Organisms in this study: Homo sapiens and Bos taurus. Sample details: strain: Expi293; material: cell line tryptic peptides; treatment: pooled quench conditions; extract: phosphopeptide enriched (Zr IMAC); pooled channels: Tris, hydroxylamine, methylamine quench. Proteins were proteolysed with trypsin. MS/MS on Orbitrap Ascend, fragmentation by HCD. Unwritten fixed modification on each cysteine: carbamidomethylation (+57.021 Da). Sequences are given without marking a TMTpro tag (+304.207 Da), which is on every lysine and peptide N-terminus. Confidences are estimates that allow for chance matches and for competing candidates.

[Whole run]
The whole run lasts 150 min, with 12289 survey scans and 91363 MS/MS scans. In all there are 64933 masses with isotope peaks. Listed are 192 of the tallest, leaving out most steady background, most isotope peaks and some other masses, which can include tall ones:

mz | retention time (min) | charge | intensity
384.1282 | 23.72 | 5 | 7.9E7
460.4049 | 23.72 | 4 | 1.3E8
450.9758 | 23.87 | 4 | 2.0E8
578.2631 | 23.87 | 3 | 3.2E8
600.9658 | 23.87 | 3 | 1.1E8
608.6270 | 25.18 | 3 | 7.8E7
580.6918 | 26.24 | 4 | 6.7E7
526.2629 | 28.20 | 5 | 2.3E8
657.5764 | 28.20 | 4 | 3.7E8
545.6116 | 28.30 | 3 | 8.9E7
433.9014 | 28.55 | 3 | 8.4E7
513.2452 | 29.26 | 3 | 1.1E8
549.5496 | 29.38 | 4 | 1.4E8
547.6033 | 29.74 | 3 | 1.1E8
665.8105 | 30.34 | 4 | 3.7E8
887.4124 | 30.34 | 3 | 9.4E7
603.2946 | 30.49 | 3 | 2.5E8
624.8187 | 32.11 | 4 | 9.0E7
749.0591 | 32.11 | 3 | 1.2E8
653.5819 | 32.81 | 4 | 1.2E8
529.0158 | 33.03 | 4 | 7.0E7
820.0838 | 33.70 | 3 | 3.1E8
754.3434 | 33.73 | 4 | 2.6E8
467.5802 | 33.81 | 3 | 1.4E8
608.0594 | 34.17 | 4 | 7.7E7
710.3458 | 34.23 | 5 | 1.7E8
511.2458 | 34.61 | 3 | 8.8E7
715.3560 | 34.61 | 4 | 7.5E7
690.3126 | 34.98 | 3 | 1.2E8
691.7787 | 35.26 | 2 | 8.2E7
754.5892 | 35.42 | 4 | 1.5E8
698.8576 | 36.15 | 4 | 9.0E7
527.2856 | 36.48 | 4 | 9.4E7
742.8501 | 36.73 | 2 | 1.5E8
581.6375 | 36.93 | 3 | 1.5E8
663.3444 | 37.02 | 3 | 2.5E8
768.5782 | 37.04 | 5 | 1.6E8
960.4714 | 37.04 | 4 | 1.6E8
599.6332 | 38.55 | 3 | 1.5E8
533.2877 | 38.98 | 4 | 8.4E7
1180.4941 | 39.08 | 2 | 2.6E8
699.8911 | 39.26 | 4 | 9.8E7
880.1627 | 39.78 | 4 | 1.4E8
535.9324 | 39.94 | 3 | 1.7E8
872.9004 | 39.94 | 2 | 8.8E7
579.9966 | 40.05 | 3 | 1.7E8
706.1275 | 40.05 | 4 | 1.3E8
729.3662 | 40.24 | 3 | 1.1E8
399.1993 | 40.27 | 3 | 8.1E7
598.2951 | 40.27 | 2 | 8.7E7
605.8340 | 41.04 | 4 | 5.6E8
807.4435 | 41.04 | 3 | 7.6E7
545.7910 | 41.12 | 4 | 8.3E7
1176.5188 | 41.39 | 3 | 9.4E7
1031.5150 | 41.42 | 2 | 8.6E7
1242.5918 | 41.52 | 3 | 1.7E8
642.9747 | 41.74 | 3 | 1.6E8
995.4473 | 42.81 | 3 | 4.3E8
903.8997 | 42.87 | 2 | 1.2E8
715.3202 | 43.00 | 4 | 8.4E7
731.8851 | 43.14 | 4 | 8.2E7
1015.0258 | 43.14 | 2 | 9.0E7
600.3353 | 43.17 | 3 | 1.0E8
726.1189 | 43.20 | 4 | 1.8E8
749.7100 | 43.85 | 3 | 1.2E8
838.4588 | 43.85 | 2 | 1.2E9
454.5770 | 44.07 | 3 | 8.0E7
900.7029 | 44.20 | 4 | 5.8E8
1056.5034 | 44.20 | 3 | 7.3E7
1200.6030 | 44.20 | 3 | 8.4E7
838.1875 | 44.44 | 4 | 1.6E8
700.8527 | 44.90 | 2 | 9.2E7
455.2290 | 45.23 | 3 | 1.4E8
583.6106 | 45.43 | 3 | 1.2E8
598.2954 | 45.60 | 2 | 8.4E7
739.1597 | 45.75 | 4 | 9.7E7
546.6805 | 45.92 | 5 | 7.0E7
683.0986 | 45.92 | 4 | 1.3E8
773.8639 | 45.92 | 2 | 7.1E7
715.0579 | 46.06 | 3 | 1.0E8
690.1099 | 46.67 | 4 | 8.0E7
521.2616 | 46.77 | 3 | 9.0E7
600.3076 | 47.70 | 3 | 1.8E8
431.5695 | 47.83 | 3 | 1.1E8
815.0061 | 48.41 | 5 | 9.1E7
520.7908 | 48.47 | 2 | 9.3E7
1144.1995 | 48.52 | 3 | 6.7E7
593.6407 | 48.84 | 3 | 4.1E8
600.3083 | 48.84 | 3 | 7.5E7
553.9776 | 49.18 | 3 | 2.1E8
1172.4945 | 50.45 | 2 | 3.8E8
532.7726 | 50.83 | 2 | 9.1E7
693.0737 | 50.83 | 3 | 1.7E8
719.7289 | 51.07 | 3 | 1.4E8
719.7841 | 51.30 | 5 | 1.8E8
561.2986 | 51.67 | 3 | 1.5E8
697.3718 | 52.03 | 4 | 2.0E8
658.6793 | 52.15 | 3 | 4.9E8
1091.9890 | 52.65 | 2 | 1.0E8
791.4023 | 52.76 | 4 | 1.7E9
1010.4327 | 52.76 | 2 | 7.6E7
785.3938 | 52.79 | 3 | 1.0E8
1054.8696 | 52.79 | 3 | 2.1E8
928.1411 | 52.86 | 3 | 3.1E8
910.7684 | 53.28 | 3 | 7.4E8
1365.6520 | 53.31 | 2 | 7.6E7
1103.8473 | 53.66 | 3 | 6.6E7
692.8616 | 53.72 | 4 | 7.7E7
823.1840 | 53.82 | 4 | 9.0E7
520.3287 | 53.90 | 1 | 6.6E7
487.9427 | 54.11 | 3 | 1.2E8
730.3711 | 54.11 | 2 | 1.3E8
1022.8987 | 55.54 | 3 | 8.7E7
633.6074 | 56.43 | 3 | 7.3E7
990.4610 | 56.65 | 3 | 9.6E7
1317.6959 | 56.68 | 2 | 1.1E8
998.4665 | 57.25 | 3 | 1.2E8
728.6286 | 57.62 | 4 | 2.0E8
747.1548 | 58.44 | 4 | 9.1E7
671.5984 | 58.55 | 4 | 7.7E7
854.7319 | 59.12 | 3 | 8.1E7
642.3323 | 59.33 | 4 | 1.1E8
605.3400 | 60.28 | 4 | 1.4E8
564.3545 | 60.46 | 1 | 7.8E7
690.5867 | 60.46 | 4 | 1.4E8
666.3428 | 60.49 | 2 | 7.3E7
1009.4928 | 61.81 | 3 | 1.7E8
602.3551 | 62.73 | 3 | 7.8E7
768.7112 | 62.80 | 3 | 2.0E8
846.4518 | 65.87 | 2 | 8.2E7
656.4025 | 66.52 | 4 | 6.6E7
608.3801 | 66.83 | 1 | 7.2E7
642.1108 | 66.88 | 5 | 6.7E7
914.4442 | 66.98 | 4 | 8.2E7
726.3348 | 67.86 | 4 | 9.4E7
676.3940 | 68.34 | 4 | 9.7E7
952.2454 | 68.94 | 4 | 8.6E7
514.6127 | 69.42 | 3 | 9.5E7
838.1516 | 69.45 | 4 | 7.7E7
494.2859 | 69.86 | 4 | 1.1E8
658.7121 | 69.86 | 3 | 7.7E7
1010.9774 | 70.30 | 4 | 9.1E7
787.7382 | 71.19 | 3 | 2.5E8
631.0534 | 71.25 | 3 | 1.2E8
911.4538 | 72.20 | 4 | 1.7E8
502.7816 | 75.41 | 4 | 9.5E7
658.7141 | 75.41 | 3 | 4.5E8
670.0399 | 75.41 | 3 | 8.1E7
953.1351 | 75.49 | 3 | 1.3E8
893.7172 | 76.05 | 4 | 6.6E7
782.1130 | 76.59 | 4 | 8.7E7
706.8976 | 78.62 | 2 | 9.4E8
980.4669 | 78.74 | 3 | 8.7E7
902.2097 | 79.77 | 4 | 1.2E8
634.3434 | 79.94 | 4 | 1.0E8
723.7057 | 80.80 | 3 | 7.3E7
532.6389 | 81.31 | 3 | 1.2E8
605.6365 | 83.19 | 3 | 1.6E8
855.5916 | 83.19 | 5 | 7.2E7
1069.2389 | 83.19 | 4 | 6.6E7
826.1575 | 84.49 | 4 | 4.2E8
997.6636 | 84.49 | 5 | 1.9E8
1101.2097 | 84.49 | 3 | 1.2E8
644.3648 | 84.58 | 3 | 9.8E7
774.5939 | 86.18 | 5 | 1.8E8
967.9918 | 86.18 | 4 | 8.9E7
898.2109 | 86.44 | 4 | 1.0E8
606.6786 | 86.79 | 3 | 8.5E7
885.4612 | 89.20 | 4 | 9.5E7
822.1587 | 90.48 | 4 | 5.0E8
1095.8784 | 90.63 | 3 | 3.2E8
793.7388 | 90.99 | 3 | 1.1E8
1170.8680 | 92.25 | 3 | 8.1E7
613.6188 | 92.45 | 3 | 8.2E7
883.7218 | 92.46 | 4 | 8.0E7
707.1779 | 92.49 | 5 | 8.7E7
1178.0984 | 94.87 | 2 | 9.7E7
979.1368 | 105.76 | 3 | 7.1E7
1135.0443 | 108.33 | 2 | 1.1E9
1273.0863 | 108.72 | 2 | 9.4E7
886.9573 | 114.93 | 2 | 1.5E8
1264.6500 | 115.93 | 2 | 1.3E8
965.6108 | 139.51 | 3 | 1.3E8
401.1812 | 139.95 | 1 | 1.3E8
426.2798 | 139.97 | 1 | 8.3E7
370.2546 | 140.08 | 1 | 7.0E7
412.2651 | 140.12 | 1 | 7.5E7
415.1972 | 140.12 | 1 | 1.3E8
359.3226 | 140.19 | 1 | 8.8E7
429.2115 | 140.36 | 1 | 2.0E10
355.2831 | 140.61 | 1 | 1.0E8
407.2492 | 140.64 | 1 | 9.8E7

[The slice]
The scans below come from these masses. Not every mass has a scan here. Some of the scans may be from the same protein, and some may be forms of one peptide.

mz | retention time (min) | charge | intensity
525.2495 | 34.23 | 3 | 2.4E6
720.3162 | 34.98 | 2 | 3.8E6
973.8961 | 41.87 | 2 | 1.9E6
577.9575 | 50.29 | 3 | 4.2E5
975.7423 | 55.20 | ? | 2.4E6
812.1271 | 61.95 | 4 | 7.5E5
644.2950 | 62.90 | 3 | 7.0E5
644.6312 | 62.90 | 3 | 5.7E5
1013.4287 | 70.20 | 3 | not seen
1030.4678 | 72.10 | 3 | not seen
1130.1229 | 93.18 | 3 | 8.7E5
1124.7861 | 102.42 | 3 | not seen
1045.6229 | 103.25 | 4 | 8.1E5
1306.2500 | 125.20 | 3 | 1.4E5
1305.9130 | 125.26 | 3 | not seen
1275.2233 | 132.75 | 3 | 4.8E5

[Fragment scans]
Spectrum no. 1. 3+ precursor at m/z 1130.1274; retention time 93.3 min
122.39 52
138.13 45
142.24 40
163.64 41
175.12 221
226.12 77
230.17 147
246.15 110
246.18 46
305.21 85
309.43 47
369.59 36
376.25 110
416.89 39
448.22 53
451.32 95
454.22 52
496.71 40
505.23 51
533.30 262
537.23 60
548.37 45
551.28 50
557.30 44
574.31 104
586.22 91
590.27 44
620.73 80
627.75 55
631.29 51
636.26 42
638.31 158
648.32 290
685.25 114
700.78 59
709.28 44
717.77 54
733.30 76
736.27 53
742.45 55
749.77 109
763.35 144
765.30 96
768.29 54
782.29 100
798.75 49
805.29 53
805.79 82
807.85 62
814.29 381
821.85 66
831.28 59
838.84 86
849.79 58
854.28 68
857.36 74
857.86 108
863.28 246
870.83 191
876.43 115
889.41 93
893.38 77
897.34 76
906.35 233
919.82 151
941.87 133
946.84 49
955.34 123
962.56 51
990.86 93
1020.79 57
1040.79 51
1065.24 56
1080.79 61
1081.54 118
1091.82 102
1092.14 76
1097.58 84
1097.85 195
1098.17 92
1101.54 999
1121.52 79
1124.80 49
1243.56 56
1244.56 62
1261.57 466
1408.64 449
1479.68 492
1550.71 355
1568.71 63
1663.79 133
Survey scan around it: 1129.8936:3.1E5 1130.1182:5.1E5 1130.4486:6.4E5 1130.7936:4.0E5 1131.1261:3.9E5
Explained peaks: 175.12 (y1 +R); 246.15 (y2 +A); 533.30 (y5 +STV); 648.32 (y6 +D); 763.35 (y7 +D); 876.43 (y8 +L); 1101.54 (y10 +PQ); 551.28 (y10^2); 1261.57 (y11 +C); 631.29 (y11^2); 1408.64 (y12 +F); 1479.68 (y13 +A); 1550.71 (y14 +A); 1663.79 (y15 +L); 376.25 (b1 +A); 638.31 (b3 +M(ox)D); 889.41 (b5 +NH); 586.22 (b7^2 +S(ph)D); 798.75 (b10^2 +S(ph)EE); 863.28 (b11^2 +E); 919.82 (b12^2 +L); 955.34 (b13^2 +A); 990.86 (b14^2 +A); 1243.56 (y11-18); 1244.56 (y11-17); 574.31 (b3-64); 537.23 (b7-98^2); 620.73 (b8-98^2); 685.25 (b9-98^2); 749.77 (b10-98^2); 814.29 (b11-98^2); 854.28 (b11-18^2); 870.83 (b12-98^2); 906.35 (b13-98^2); 946.84 (b13-17^2); 941.87 (b14-98^2); 226.12 (internal-PQ); 454.22 (internal-PQLD); 305.21 (cleaved tag)
Candidate peptides: {"AM(ox)DNHS(ph)DS(ph)EEELAAFCPQLDDSTVAR": "very strong, 99%"}

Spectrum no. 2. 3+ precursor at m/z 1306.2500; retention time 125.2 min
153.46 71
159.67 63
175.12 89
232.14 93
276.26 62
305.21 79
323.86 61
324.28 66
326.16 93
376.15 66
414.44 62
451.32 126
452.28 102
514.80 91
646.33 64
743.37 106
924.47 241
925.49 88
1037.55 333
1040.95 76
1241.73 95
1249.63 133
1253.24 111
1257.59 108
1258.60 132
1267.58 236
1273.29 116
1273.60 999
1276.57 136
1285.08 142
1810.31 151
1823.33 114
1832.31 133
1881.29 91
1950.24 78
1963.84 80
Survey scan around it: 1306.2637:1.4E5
Explained peaks: 175.12 (y1 +R); 232.14 (y2 +G); 646.33 (y5 +ERE); 743.37 (y6 +P); 452.28 (b1 +F); 924.47 (b6); 1037.55 (b7 +I); 1249.63 (b9 +PD); 1285.08 (y23-98^2); 376.15 (internal-PYD); 305.21 (cleaved tag)
Candidate peptides: {"FASAENIPDLPYDYSSSLESVADETS(ph)PEREGR as its M+1 isotope": "weak, 45%", "FASAENIPDLPYDYS(ph)SSLESVADETSPEREGR as its M+1 isotope": "very weak, 10%", "FASAENIPDLPYDYSSSLES(ph)VADETSPEREGR as its M+1 isotope": "very weak, 10%", "FASAENIPDLPYDYSS(ph)SLESVADETSPEREGR as its M+1 isotope": "very weak, 10%"}

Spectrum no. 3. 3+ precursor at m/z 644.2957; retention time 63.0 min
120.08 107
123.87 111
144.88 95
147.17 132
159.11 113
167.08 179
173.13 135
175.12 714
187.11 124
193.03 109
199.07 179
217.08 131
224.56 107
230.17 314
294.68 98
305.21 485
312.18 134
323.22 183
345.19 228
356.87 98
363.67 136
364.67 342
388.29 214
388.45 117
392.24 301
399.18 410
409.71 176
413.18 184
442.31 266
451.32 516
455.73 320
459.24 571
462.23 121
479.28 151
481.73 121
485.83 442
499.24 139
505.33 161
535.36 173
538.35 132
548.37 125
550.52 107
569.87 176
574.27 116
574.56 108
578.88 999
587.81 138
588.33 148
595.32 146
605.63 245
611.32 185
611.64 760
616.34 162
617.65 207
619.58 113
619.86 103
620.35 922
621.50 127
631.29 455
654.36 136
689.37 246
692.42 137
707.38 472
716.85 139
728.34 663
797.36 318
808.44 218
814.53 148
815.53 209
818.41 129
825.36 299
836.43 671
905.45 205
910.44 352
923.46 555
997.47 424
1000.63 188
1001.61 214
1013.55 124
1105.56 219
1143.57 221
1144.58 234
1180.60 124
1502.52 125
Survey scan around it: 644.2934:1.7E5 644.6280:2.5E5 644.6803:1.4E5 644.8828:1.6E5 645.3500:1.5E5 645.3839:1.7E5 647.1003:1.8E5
Explained peaks: 175.12 (y1 +R); 312.18 (y2 +H); 459.24 (y3 +F); 574.27 (y4 +D); 631.29 (y5 +G); 728.34 (y6 +P); 364.67 (y6^2); 392.24 (b1 +S); 505.33 (b2 +L); 620.35 (b3 +D); 707.38 (b4 +S); 836.43 (b5 +E); 923.46 (b6 +S); 797.36 (y7-98); 399.18 (y7-98^2); 910.44 (y8-98); 455.73 (y8-98^2); 997.47 (y9-98); 499.24 (y9-98^2); 689.37 (b4-18); 818.41 (b5-18); 905.45 (b6-18); 1105.56 (b8-98); 611.64 (precursor-98^3); 199.07 (internal-SE-18); 217.08 (internal-SE); 120.08 (immonium F); 305.21 (cleaved tag)
Candidate peptides: {"SLDSESIS(ph)PGDFHR": "very strong, 99%"}

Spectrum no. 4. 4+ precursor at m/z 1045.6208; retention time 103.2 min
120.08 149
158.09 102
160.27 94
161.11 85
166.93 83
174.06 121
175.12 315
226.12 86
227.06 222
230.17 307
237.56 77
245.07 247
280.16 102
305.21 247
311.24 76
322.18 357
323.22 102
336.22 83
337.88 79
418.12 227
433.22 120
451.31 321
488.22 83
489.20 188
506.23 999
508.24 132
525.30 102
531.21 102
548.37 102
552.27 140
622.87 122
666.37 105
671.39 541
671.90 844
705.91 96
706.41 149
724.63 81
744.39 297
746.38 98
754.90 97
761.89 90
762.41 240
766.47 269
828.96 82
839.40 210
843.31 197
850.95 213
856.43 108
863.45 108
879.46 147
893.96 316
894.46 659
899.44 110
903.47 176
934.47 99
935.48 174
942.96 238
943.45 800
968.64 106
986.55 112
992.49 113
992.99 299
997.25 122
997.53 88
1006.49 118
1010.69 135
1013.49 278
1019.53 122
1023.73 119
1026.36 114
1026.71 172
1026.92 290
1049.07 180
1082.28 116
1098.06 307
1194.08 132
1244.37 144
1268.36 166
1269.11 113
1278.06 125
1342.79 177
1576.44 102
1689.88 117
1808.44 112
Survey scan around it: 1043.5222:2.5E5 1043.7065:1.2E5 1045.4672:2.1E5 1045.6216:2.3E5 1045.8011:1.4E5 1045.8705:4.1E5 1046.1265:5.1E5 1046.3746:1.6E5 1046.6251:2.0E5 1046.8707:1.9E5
Explained peaks: -
Candidate peptides: no confident match

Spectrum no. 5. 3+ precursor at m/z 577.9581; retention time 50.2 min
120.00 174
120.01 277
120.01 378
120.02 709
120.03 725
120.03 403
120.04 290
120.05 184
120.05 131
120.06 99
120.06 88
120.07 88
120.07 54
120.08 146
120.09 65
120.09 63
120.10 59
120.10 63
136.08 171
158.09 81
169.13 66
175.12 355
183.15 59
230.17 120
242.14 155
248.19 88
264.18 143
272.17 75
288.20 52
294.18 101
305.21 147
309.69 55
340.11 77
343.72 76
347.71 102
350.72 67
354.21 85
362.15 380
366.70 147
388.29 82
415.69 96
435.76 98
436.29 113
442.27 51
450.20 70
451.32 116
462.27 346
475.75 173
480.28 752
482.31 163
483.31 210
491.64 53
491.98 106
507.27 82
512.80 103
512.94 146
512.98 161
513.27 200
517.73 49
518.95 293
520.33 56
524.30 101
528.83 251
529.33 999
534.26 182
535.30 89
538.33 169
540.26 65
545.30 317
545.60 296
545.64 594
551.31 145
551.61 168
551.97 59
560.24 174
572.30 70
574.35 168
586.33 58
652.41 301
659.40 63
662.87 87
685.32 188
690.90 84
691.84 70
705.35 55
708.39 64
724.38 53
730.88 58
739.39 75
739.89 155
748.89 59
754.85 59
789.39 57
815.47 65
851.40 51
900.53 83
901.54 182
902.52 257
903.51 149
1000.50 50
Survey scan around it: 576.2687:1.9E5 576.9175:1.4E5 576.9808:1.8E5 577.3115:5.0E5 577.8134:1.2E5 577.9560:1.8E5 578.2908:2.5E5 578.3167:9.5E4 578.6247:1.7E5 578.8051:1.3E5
Explained peaks: 175.12 (y1 +R); 442.27 (y4 +APV); 652.41 (y6 +PL); 815.47 (y7 +Y); 415.69 (b4^2); 158.09 (y1-17); 354.21 (y3-17); 538.33 (y5-17); 1000.50 (y9-17); 366.70 (b4-98^2); 450.20 (b5-18^2); 545.30 (precursor-98^3); 136.08 (immonium Y); 305.21 (cleaved tag); 545.64 (precursor-98^3 isotope)
Candidate peptides: {"RSS(ph)DSYPLAPVR": "weak, 55%", "RS(ph)SDSYPLAPVR": "very weak, 30%"}

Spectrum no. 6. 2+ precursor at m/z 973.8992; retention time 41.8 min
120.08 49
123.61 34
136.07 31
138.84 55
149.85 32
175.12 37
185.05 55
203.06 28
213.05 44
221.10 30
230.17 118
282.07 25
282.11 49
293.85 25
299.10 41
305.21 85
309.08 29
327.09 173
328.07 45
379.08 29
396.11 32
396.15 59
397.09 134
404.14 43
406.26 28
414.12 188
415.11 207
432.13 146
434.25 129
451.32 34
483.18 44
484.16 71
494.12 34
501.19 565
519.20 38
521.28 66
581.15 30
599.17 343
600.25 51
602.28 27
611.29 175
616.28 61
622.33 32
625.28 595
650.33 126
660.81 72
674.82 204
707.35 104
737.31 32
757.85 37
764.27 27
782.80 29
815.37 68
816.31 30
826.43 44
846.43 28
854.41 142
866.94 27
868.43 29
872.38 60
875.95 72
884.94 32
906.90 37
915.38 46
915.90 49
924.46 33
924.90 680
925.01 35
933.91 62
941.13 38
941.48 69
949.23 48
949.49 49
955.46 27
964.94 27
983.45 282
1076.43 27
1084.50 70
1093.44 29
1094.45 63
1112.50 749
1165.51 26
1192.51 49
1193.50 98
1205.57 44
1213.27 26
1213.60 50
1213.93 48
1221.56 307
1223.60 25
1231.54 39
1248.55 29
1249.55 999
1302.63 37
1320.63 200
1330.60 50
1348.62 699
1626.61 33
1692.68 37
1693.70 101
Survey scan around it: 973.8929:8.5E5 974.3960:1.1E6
Explained peaks: 599.17 (y5); 434.25 (b1 +E); 521.28 (b2 +S); 650.33 (b3 +E); 707.35 (b4 +G); 854.41 (b5 +F); 983.45 (b6 +E); 1112.50 (b7 +E); 1249.55 (b8 +H); 625.28 (b8^2); 1348.62 (b9 +V); 674.82 (b9^2); 203.06 (y2-17); 404.14 (y4-98); 501.19 (y5-98); 581.15 (y5-18); 600.25 (y6-98); 737.31 (y7-98); 1231.54 (b8-18); 616.28 (b8-18^2); 1330.60 (b9-18); 757.85 (b11-98^2); 815.37 (b12-98^2); 872.38 (b13-98^2); 406.26 (a1); 622.33 (a3); 955.46 (a6); 1084.50 (a7); 1221.56 (a8); 1320.63 (a9); 924.90 (precursor-98^2); 396.15 (internal-EEH); 494.12 (internal-PS(ph)DN); 120.08 (immonium F); 305.21 (cleaved tag)
Candidate peptides: {"ESEGFEEHVPS(ph)DNS": "very strong, 99%"}

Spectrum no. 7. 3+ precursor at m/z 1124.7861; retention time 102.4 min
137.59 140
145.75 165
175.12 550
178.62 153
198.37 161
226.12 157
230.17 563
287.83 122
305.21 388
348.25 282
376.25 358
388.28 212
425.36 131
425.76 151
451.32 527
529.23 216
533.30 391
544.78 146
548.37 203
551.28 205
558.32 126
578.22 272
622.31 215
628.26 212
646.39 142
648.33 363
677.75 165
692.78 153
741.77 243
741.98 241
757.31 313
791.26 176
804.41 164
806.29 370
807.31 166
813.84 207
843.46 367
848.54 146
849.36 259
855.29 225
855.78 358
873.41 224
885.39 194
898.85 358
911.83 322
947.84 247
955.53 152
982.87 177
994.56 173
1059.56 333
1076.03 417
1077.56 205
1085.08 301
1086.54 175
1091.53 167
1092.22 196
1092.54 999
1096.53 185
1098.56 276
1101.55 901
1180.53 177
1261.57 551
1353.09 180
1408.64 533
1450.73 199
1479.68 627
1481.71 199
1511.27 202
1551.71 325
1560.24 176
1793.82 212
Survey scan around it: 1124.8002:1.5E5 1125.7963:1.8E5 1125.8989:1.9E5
Against scan 1, the neutral mass is about 16.02 Da lighter. Shared peaks include that scan's y1, y5, y6, y10, y10^2, y11, y12 and y13. Shifted by that mass, divided by the ion's charge: scan 1's b11^2 to 855.29, b12^2 to 911.83, b14^2 to 982.87.
Explained peaks: 175.12 (y1 +R); 533.30 (y5); 648.33 (y6 +D); 1101.55 (y10); 551.28 (y10^2); 1261.57 (y11 +C); 1408.64 (y12 +F); 1479.68 (y13 +A); 376.25 (b1 +A); 622.31 (b3 +MD); 873.41 (b5 +NH); 578.22 (b7^2 +S(ph)D); 855.29 (b11^2); 911.83 (b12^2 +L); 982.87 (b14^2 +AA); 529.23 (b7-98^2); 741.77 (b10-98^2); 806.29 (b11-98^2); 348.25 (a1); 305.21 (cleaved tag); 855.78 (b11^2 isotope)
Candidate peptides: {"AMDNHS(ph)DS(ph)EEELAAFCPQLDDSTVAR": "very strong, 99%"}

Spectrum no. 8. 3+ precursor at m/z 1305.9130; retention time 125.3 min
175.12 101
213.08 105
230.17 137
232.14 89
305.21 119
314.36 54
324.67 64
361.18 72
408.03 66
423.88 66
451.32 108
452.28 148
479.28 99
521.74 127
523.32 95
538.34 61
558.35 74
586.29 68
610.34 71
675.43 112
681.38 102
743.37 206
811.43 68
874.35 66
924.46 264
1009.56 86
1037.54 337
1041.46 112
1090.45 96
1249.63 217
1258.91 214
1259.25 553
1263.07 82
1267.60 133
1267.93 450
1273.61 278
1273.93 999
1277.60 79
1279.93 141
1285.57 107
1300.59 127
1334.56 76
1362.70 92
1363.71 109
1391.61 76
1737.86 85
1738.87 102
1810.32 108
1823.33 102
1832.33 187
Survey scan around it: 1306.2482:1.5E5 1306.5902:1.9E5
Explained peaks: 175.12 (y1 +R); 232.14 (y2 +G); 361.18 (y3 +E); 743.37 (y6 +PER); 452.28 (b1 +F); 523.32 (b2 +A); 610.34 (b3 +S); 681.38 (b4 +A); 924.46 (b6 +EN); 1037.54 (b7 +I); 1249.63 (b9 +PD); 1362.70 (b10 +L); 1737.86 (b13 +PYD); 521.74 (y9-98^2); 1009.56 (a7); 305.21 (cleaved tag); 1363.71 (b10 isotope); 1738.87 (b13 isotope)
Candidate peptides: {"FASAENIPDLPYDYSSSLESVADETS(ph)PEREGR": "moderate, 75%", "FASAENIPDLPYDYSSSLESVADET(ph)SPEREGR": "very weak, 5%"}

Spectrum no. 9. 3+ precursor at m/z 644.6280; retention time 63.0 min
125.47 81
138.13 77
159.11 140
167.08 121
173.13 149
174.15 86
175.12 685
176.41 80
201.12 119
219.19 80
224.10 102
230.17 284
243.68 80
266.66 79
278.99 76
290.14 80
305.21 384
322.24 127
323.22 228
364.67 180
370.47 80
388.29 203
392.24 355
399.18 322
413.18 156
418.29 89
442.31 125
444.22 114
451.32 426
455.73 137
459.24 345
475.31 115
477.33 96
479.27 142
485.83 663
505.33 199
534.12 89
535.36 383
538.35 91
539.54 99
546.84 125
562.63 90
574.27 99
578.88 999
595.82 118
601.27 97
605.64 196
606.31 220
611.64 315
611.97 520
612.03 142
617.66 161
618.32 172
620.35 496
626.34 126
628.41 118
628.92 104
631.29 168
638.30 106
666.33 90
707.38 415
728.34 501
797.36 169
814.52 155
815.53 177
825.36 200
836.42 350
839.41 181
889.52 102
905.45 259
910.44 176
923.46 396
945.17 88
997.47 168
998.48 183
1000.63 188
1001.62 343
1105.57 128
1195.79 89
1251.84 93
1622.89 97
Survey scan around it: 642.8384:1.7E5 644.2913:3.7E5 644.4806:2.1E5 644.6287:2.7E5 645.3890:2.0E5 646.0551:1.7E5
Explained peaks: 175.12 (y1 +R); 459.24 (y3 +FH); 574.27 (y4 +D); 631.29 (y5 +G); 728.34 (y6 +P); 364.67 (y6^2); 392.24 (b1 +S); 505.33 (b2 +L); 620.35 (b3 +D); 707.38 (b4 +S); 836.42 (b5 +E); 923.46 (b6 +S); 797.36 (y7-98); 399.18 (y7-98^2); 910.44 (y8-98); 455.73 (y8-98^2); 997.47 (y9-98); 905.45 (b6-18); 1105.57 (b8-98); 477.33 (a2); 611.64 (precursor-98^3); 305.21 (cleaved tag); 611.97 (precursor-98^3 isotope); 998.48 (y9-98 isotope)
Candidate peptides: {"SLDSESIS(ph)PGDFHR as its M+1 isotope": "very strong, 99%"}

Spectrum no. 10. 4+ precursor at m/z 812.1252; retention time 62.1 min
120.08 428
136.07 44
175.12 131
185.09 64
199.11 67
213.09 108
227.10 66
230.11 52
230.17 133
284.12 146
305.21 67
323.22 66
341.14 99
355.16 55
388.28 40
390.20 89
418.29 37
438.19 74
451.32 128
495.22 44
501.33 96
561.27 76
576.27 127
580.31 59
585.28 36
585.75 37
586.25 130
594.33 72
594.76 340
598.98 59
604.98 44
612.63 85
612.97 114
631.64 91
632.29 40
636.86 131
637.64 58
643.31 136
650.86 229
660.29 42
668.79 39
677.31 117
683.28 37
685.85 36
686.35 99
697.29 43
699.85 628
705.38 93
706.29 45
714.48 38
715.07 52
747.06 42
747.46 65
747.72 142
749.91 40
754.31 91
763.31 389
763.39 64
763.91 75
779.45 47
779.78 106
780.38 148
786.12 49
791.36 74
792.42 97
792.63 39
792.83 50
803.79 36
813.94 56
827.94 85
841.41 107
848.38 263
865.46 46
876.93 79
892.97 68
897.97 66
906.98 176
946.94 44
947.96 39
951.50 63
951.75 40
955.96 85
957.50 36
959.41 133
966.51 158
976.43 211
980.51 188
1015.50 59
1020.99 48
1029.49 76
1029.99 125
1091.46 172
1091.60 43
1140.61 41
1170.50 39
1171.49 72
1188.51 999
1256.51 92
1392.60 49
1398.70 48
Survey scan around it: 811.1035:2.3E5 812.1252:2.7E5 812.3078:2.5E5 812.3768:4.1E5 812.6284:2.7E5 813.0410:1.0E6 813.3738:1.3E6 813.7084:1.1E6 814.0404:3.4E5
Explained peaks: 175.12 (y1 +R); 390.20 (y3 +NT); 576.27 (y5 +GE); 677.31 (y6 +T); 791.36 (y7 +N); 848.38 (y8 +G); 976.43 (y9 +Q); 1091.46 (y10 +D); 1188.51 (y11 +P); 594.76 (y11^2); 1392.60 (y13 +GF); 705.38 (b3 +RED); 643.31 (b8^2); 1398.70 (b9 +I); 699.85 (b9^2); 841.41 (b12^2 +PEG); 561.27 (b12^3); 876.93 (b13^2 +A); 955.96 (b15^2 +TG); 637.64 (b15^3); 1029.49 (b16^2 +F); 660.29 (y6-17); 959.41 (y9-17); 1170.50 (y11-18); 1171.49 (y11-17); 585.75 (y11-18^2); 586.25 (y11-17^2); 650.86 (b9-98^2); 763.91 (b11-98^2); 792.42 (b12-98^2); 827.94 (b13-98^2); 906.98 (b15-98^2); 980.51 (b16-98^2); 1020.99 (b16-17^2); 185.09 (internal-PD-28); 199.11 (internal-PE-28); 213.09 (internal-PD); 227.10 (internal-PE); 230.11 (internal-GAT); 284.12 (internal-PEG); 341.14 (internal-PDQ); 355.16 (internal-PEGA); 120.08 (immonium F); 305.21 (cleaved tag); 1029.99 (b16^2 isotope)
Candidate peptides: {"REDS(ph)RGSLIPEGATGFPDQGNTGENTR": "moderate, 80%", "REDSRGS(ph)LIPEGATGFPDQGNTGENTR": "very weak, 20%"}

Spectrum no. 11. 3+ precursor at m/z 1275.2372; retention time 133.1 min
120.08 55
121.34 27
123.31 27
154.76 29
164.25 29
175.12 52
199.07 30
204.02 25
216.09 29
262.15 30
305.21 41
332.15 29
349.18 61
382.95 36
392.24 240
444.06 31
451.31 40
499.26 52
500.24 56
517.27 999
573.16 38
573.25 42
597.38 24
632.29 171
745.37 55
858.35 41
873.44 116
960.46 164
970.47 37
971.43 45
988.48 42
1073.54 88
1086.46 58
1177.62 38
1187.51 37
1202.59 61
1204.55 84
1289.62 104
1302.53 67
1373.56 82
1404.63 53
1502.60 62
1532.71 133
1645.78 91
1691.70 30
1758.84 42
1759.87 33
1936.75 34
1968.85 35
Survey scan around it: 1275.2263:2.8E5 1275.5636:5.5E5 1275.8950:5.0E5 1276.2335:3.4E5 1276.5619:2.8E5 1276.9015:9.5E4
Explained peaks: 175.12 (y1 +R); 262.15 (y2 +S); 349.18 (y3 +S); 517.27 (y5 +PA); 632.29 (y6 +D); 745.37 (y7 +L); 873.44 (y8 +Q); 960.46 (y9 +S); 1073.54 (y10 +L); 1202.59 (y11 +E); 1289.62 (y12 +S); 1532.71 (y14 +DQ); 1645.78 (y15 +L); 392.24 (b1 +S); 858.35 (b5); 971.43 (b6 +L); 1086.46 (b7 +D); 1187.51 (b8 +T); 1302.53 (b9 +D); 1373.56 (b10 +A); 1502.60 (b11 +E); 1936.75 (b15); 332.15 (y3-17); 499.26 (y5-18); 500.24 (y5-17); 988.48 (b7-98); 1204.55 (b9-98); 1404.63 (b11-98); 1691.70 (b14-98); 216.09 (internal-QS); 120.08 (immonium F); 305.21 (cleaved tag)
Candidate peptides: {"SPSS(ph)DLDTDAEGDDFELLDQSELSQLDPASSR": "weak, 45%", "SPS(ph)SDLDTDAEGDDFELLDQSELSQLDPASSR": "weak, 40%"}

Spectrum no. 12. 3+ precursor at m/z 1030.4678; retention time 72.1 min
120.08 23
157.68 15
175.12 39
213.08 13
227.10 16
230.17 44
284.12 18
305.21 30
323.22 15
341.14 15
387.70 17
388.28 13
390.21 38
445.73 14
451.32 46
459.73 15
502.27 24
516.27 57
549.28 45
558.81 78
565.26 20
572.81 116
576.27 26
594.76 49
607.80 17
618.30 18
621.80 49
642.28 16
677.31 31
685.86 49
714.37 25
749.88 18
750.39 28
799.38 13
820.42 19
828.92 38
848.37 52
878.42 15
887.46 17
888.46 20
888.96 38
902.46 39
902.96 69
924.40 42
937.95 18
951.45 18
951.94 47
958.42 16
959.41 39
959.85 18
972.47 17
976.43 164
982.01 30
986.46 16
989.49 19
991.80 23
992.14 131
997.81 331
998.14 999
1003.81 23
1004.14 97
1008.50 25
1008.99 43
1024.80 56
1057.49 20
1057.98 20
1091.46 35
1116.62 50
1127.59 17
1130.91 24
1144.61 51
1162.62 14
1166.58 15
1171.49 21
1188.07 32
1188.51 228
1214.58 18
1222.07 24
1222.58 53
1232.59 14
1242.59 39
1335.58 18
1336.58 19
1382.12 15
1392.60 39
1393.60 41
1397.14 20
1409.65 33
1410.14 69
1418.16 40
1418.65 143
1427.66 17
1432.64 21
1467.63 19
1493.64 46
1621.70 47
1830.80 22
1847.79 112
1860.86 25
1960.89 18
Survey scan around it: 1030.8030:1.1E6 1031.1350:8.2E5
Explained peaks: 175.12 (y1 +R); 390.21 (y3 +NT); 576.27 (y5 +GE); 677.31 (y6 +T); 848.37 (y8 +GN); 976.43 (y9 +Q); 1091.46 (y10 +D); 1188.51 (y11 +P); 594.76 (y11^2); 1335.58 (y12 +F); 1392.60 (y13 +G); 1493.64 (y14 +T); 1621.70 (y16 +GA); 1847.79 (y18 +PE); 924.40 (y18^2); 1960.89 (y19 +I); 549.28 (b2 +ED); 565.26 (b7^2); 1242.59 (b8 +I); 621.80 (b8^2); 951.45 (b15^2); 1057.49 (b17^2 +PD); 958.42 (y9-18); 959.41 (y9-17); 1171.49 (y11-17); 1222.07 (y24-98^2); 618.30 (b3-98); 387.70 (b4-98^2); 459.73 (b6-98^2); 516.27 (b7-98^2); 1144.61 (b8-98); 572.81 (b8-98^2); 685.86 (b10-98^2); 714.37 (b11-98^2); 749.88 (b12-98^2); 828.92 (b14-98^2); 902.46 (b15-98^2); 1008.50 (b17-98^2); 997.81 (precursor-98^3); 1024.80 (precursor-17^3); 213.08 (internal-PD); 227.10 (internal-PE); 284.12 (internal-PEG); 341.14 (internal-PDQ); 120.08 (immonium F); 305.21 (cleaved tag); 750.39 (b12-98^2 isotope); 902.96 (b15-98^2 isotope); 998.14 (precursor-98^3 isotope); 1222.58 (y24-98^2 isotope); 1336.58 (y12 isotope); 1393.60 (y13 isotope)
Candidate peptides: {"EDS(ph)RGSLIPEGATGFPDQGNTGENTR": "strong, 85%", "EDSRGS(ph)LIPEGATGFPDQGNTGENTR": "very weak, 15%"}

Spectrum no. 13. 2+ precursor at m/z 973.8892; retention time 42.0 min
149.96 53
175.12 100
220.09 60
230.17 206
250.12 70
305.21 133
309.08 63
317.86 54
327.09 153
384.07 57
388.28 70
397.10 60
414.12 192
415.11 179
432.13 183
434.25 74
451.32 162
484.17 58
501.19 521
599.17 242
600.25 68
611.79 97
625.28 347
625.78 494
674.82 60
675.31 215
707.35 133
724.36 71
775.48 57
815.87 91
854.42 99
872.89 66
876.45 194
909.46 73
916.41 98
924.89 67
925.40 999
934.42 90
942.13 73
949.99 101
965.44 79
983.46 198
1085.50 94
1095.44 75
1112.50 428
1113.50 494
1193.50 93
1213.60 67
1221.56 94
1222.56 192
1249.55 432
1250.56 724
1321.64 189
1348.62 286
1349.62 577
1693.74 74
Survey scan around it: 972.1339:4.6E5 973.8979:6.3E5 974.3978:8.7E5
The same precursor as scan 6 and at about the same time. Shared peaks include that scan's b5, b6, b7, b8, b8^2, b9, b9^2 and y5.
Explained peaks: 220.09 (y2 +NS); 599.17 (y5 +PS(ph)D); 434.25 (b1 +E); 707.35 (b4 +SEG); 854.42 (b5 +F); 983.46 (b6 +E); 1112.50 (b7 +E); 1249.55 (b8 +H); 625.28 (b8^2); 1348.62 (b9 +V); 674.82 (b9^2); 501.19 (y5-98); 600.25 (y6-98); 1221.56 (a8); 305.21 (cleaved tag); 625.78 (b8^2 isotope); 1113.50 (b7 isotope)
Candidate peptides: {"ESEGFEEHVPS(ph)DNS": "very strong, 98%"}

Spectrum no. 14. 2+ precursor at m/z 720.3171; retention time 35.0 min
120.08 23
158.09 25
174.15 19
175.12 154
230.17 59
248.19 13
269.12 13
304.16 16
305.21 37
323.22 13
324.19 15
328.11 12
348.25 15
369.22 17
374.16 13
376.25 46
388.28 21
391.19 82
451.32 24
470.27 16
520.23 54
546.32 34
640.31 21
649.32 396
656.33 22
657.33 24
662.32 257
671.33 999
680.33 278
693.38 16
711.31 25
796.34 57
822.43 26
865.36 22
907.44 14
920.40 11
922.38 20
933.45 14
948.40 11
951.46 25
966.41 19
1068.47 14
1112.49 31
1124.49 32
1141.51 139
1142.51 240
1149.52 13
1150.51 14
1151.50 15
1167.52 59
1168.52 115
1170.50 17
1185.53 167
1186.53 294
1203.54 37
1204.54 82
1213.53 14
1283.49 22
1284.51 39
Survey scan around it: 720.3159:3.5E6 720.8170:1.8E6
Explained peaks: 175.12 (y1 +R); 304.16 (y2 +E); 391.19 (y3 +S); 520.23 (y4 +E); 796.34 (y6 +FE); 376.25 (b1 +A); 920.40 (b5); 158.09 (y1-17); 374.16 (y3-17); 865.36 (y7-98); 966.41 (y8-98); 546.32 (b3-98); 693.38 (b4-98); 822.43 (b5-98); 951.46 (b6-98); 348.25 (a1); 671.33 (precursor-98^2); 711.31 (precursor-18^2); 120.08 (immonium F); 305.21 (cleaved tag)
Candidate peptides: {"ATS(ph)FEESER": "strong, 90%", "AT(ph)SFEESER": "very weak, 10%"}

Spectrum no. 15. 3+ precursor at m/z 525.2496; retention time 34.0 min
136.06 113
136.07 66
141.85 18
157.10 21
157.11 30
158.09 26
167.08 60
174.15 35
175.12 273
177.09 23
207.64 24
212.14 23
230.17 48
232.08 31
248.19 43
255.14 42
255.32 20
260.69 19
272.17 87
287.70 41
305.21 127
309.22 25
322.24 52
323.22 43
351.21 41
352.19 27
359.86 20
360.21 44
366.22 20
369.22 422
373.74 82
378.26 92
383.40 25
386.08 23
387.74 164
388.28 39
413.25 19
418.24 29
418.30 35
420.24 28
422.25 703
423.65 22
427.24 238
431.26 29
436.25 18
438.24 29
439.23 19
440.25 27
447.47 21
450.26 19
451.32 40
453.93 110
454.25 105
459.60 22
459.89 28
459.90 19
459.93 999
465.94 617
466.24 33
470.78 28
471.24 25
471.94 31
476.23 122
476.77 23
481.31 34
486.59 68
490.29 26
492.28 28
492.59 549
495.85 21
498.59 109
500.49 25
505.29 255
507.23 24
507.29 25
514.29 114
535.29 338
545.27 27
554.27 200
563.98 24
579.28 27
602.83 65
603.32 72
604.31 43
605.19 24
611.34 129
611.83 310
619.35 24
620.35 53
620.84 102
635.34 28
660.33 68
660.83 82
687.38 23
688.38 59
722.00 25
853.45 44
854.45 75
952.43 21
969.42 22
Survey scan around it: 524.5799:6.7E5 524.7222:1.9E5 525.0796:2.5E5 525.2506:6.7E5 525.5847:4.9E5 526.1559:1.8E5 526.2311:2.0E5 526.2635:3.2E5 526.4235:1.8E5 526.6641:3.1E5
Explained peaks: 175.12 (y1 +R); 272.17 (y2 +P); 369.22 (y3 +P); 418.30 (b1 +L); 287.70 (b2^2 +R); 323.22 (b3^2 +A); 387.74 (b4^2 +E); 471.24 (b5^2 +S(ph)); 157.11 (y1-18); 158.09 (y1-17); 255.14 (y2-17); 351.21 (y3-18); 352.19 (y3-17); 438.24 (y4-98); 535.29 (y5-98); 422.25 (b5-98^2); 470.78 (b6-98^2); 554.27 (b7-98^2); 492.59 (precursor-98^3); 305.21 (cleaved tag)
Candidate peptides: {"LRAES(ph)PS(ph)PPR": "very strong, 99%"}

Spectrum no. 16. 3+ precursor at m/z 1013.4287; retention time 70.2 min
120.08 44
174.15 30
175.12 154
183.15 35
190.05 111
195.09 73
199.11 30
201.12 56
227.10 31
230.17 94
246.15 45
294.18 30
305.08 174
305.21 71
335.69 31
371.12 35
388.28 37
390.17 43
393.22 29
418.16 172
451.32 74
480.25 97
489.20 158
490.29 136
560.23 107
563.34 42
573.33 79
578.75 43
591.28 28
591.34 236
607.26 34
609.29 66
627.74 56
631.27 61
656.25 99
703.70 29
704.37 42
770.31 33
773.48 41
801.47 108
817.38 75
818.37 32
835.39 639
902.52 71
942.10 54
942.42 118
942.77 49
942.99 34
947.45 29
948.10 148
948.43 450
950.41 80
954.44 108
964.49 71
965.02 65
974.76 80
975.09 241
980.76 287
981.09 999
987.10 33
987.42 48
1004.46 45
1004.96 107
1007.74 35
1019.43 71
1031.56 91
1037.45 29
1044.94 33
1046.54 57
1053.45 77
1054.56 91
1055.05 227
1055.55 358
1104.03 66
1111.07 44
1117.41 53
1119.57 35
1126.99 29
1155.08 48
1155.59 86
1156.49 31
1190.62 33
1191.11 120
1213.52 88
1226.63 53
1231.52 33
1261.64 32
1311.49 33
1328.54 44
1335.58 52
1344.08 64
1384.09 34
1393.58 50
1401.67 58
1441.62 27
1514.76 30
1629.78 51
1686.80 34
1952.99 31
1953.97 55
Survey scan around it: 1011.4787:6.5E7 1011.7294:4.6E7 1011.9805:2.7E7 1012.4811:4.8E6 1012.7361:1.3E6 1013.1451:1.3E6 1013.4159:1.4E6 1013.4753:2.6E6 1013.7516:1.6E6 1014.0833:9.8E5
Explained peaks: 175.12 (y1 +R); 246.15 (y2 +A); 393.22 (y3 +F); 480.25 (y4 +S); 609.29 (y5 +E); 835.39 (y7 +PE); 950.41 (y8 +D); 1117.41 (y9 +S(ph)); 627.74 (y10^2 +H); 1311.49 (y11 +G); 656.25 (y11^2); 770.31 (y13^2 +LD); 490.29 (b2 +GQ); 591.34 (b3 +T); 801.47 (b5 +PL); 902.52 (b6 +T); 1031.56 (b7 +E); 591.28 (y5-18); 817.38 (y7-18); 818.37 (y7-17); 1019.43 (y9-98); 1156.49 (y10-98); 578.75 (y10-98^2); 1213.52 (y11-98); 607.26 (y11-98^2); 1328.54 (y12-98); 1441.62 (y13-98); 573.33 (b3-18); 1401.67 (b11-98); 1514.76 (b12-98); 1629.78 (b13-98); 1686.80 (b14-98); 1053.45 (b17-98^2); 563.34 (a3); 773.48 (a5); 980.76 (precursor-98^3); 1007.74 (precursor-17^3); 120.08 (immonium F); 305.21 (cleaved tag)
Candidate peptides: {"GQTPLTEGS(ph)EDLDGHS(ph)DPEESFAR": "strong, 90%"}

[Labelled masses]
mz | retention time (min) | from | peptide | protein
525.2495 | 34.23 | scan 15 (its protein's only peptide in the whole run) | LRAES(ph)PS(ph)PPR | MNX1 (rests on one peptide)
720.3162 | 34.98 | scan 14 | ATS(ph)FEESER (site uncertain) | ARHGAP29
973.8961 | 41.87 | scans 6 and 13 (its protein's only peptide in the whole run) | ESEGFEEHVPS(ph)DNS | YPEL5 (rests on one peptide)
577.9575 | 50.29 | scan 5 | RSS(ph)DSYPLAPVR (site uncertain) | ARHGAP29
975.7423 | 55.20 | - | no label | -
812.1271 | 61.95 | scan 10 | REDS(ph)RGSLIPEGATGFPDQGNTGENTR (site uncertain) | DOCK11
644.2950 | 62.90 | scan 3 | SLDSESIS(ph)PGDFHR | ARHGAP29
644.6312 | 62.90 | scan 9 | SLDSESIS(ph)PGDFHR as its M+1 isotope | ARHGAP29
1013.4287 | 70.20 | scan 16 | GQTPLTEGS(ph)EDLDGHS(ph)DPEESFAR | RETREG3
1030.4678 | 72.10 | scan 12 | EDS(ph)RGSLIPEGATGFPDQGNTGENTR (site uncertain) | DOCK11
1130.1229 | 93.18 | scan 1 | AM(ox)DNHS(ph)DS(ph)EEELAAFCPQLDDSTVAR | RETREG3
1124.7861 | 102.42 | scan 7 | AMDNHS(ph)DS(ph)EEELAAFCPQLDDSTVAR | RETREG3
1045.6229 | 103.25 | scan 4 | no label | -
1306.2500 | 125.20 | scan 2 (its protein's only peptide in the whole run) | FASAENIPDLPYDYSSSLESVADETS(ph)PEREGR as its M+1 isotope (only a guess) | HLCS, if the peptide is right (rests on one peptide)
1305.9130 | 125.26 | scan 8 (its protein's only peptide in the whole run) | FASAENIPDLPYDYSSSLESVADETS(ph)PEREGR (uncertain) | HLCS, if the peptide is right (rests on one peptide)
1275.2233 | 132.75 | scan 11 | SPSS(ph)DLDTDAEGDDFELLDQSELSQLDPASSR (site uncertain) | RETREG3

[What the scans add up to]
- Scans 1, 7, 11 and 16: 3 peptides of Reticulophagy regulator 3 (RETREG3, Q86VR2). These scans cover residues 253-278, 305-328 and 433-464 of its 466 residues.
- Scans 3, 5, 9 and 14: 3 peptides of Rho GTPase-activating protein 29 (ARHGAP29, Q52LW3). These scans cover residues 552-565, 947-955 and 1142-1153 of its 1261 residues.
- Scans 10 and 12: 2 peptides of Dedicator of cytokinesis protein 11 (DOCK11, Q5JSL3). These scans cover residues 1234-1260 of its 2073 residues.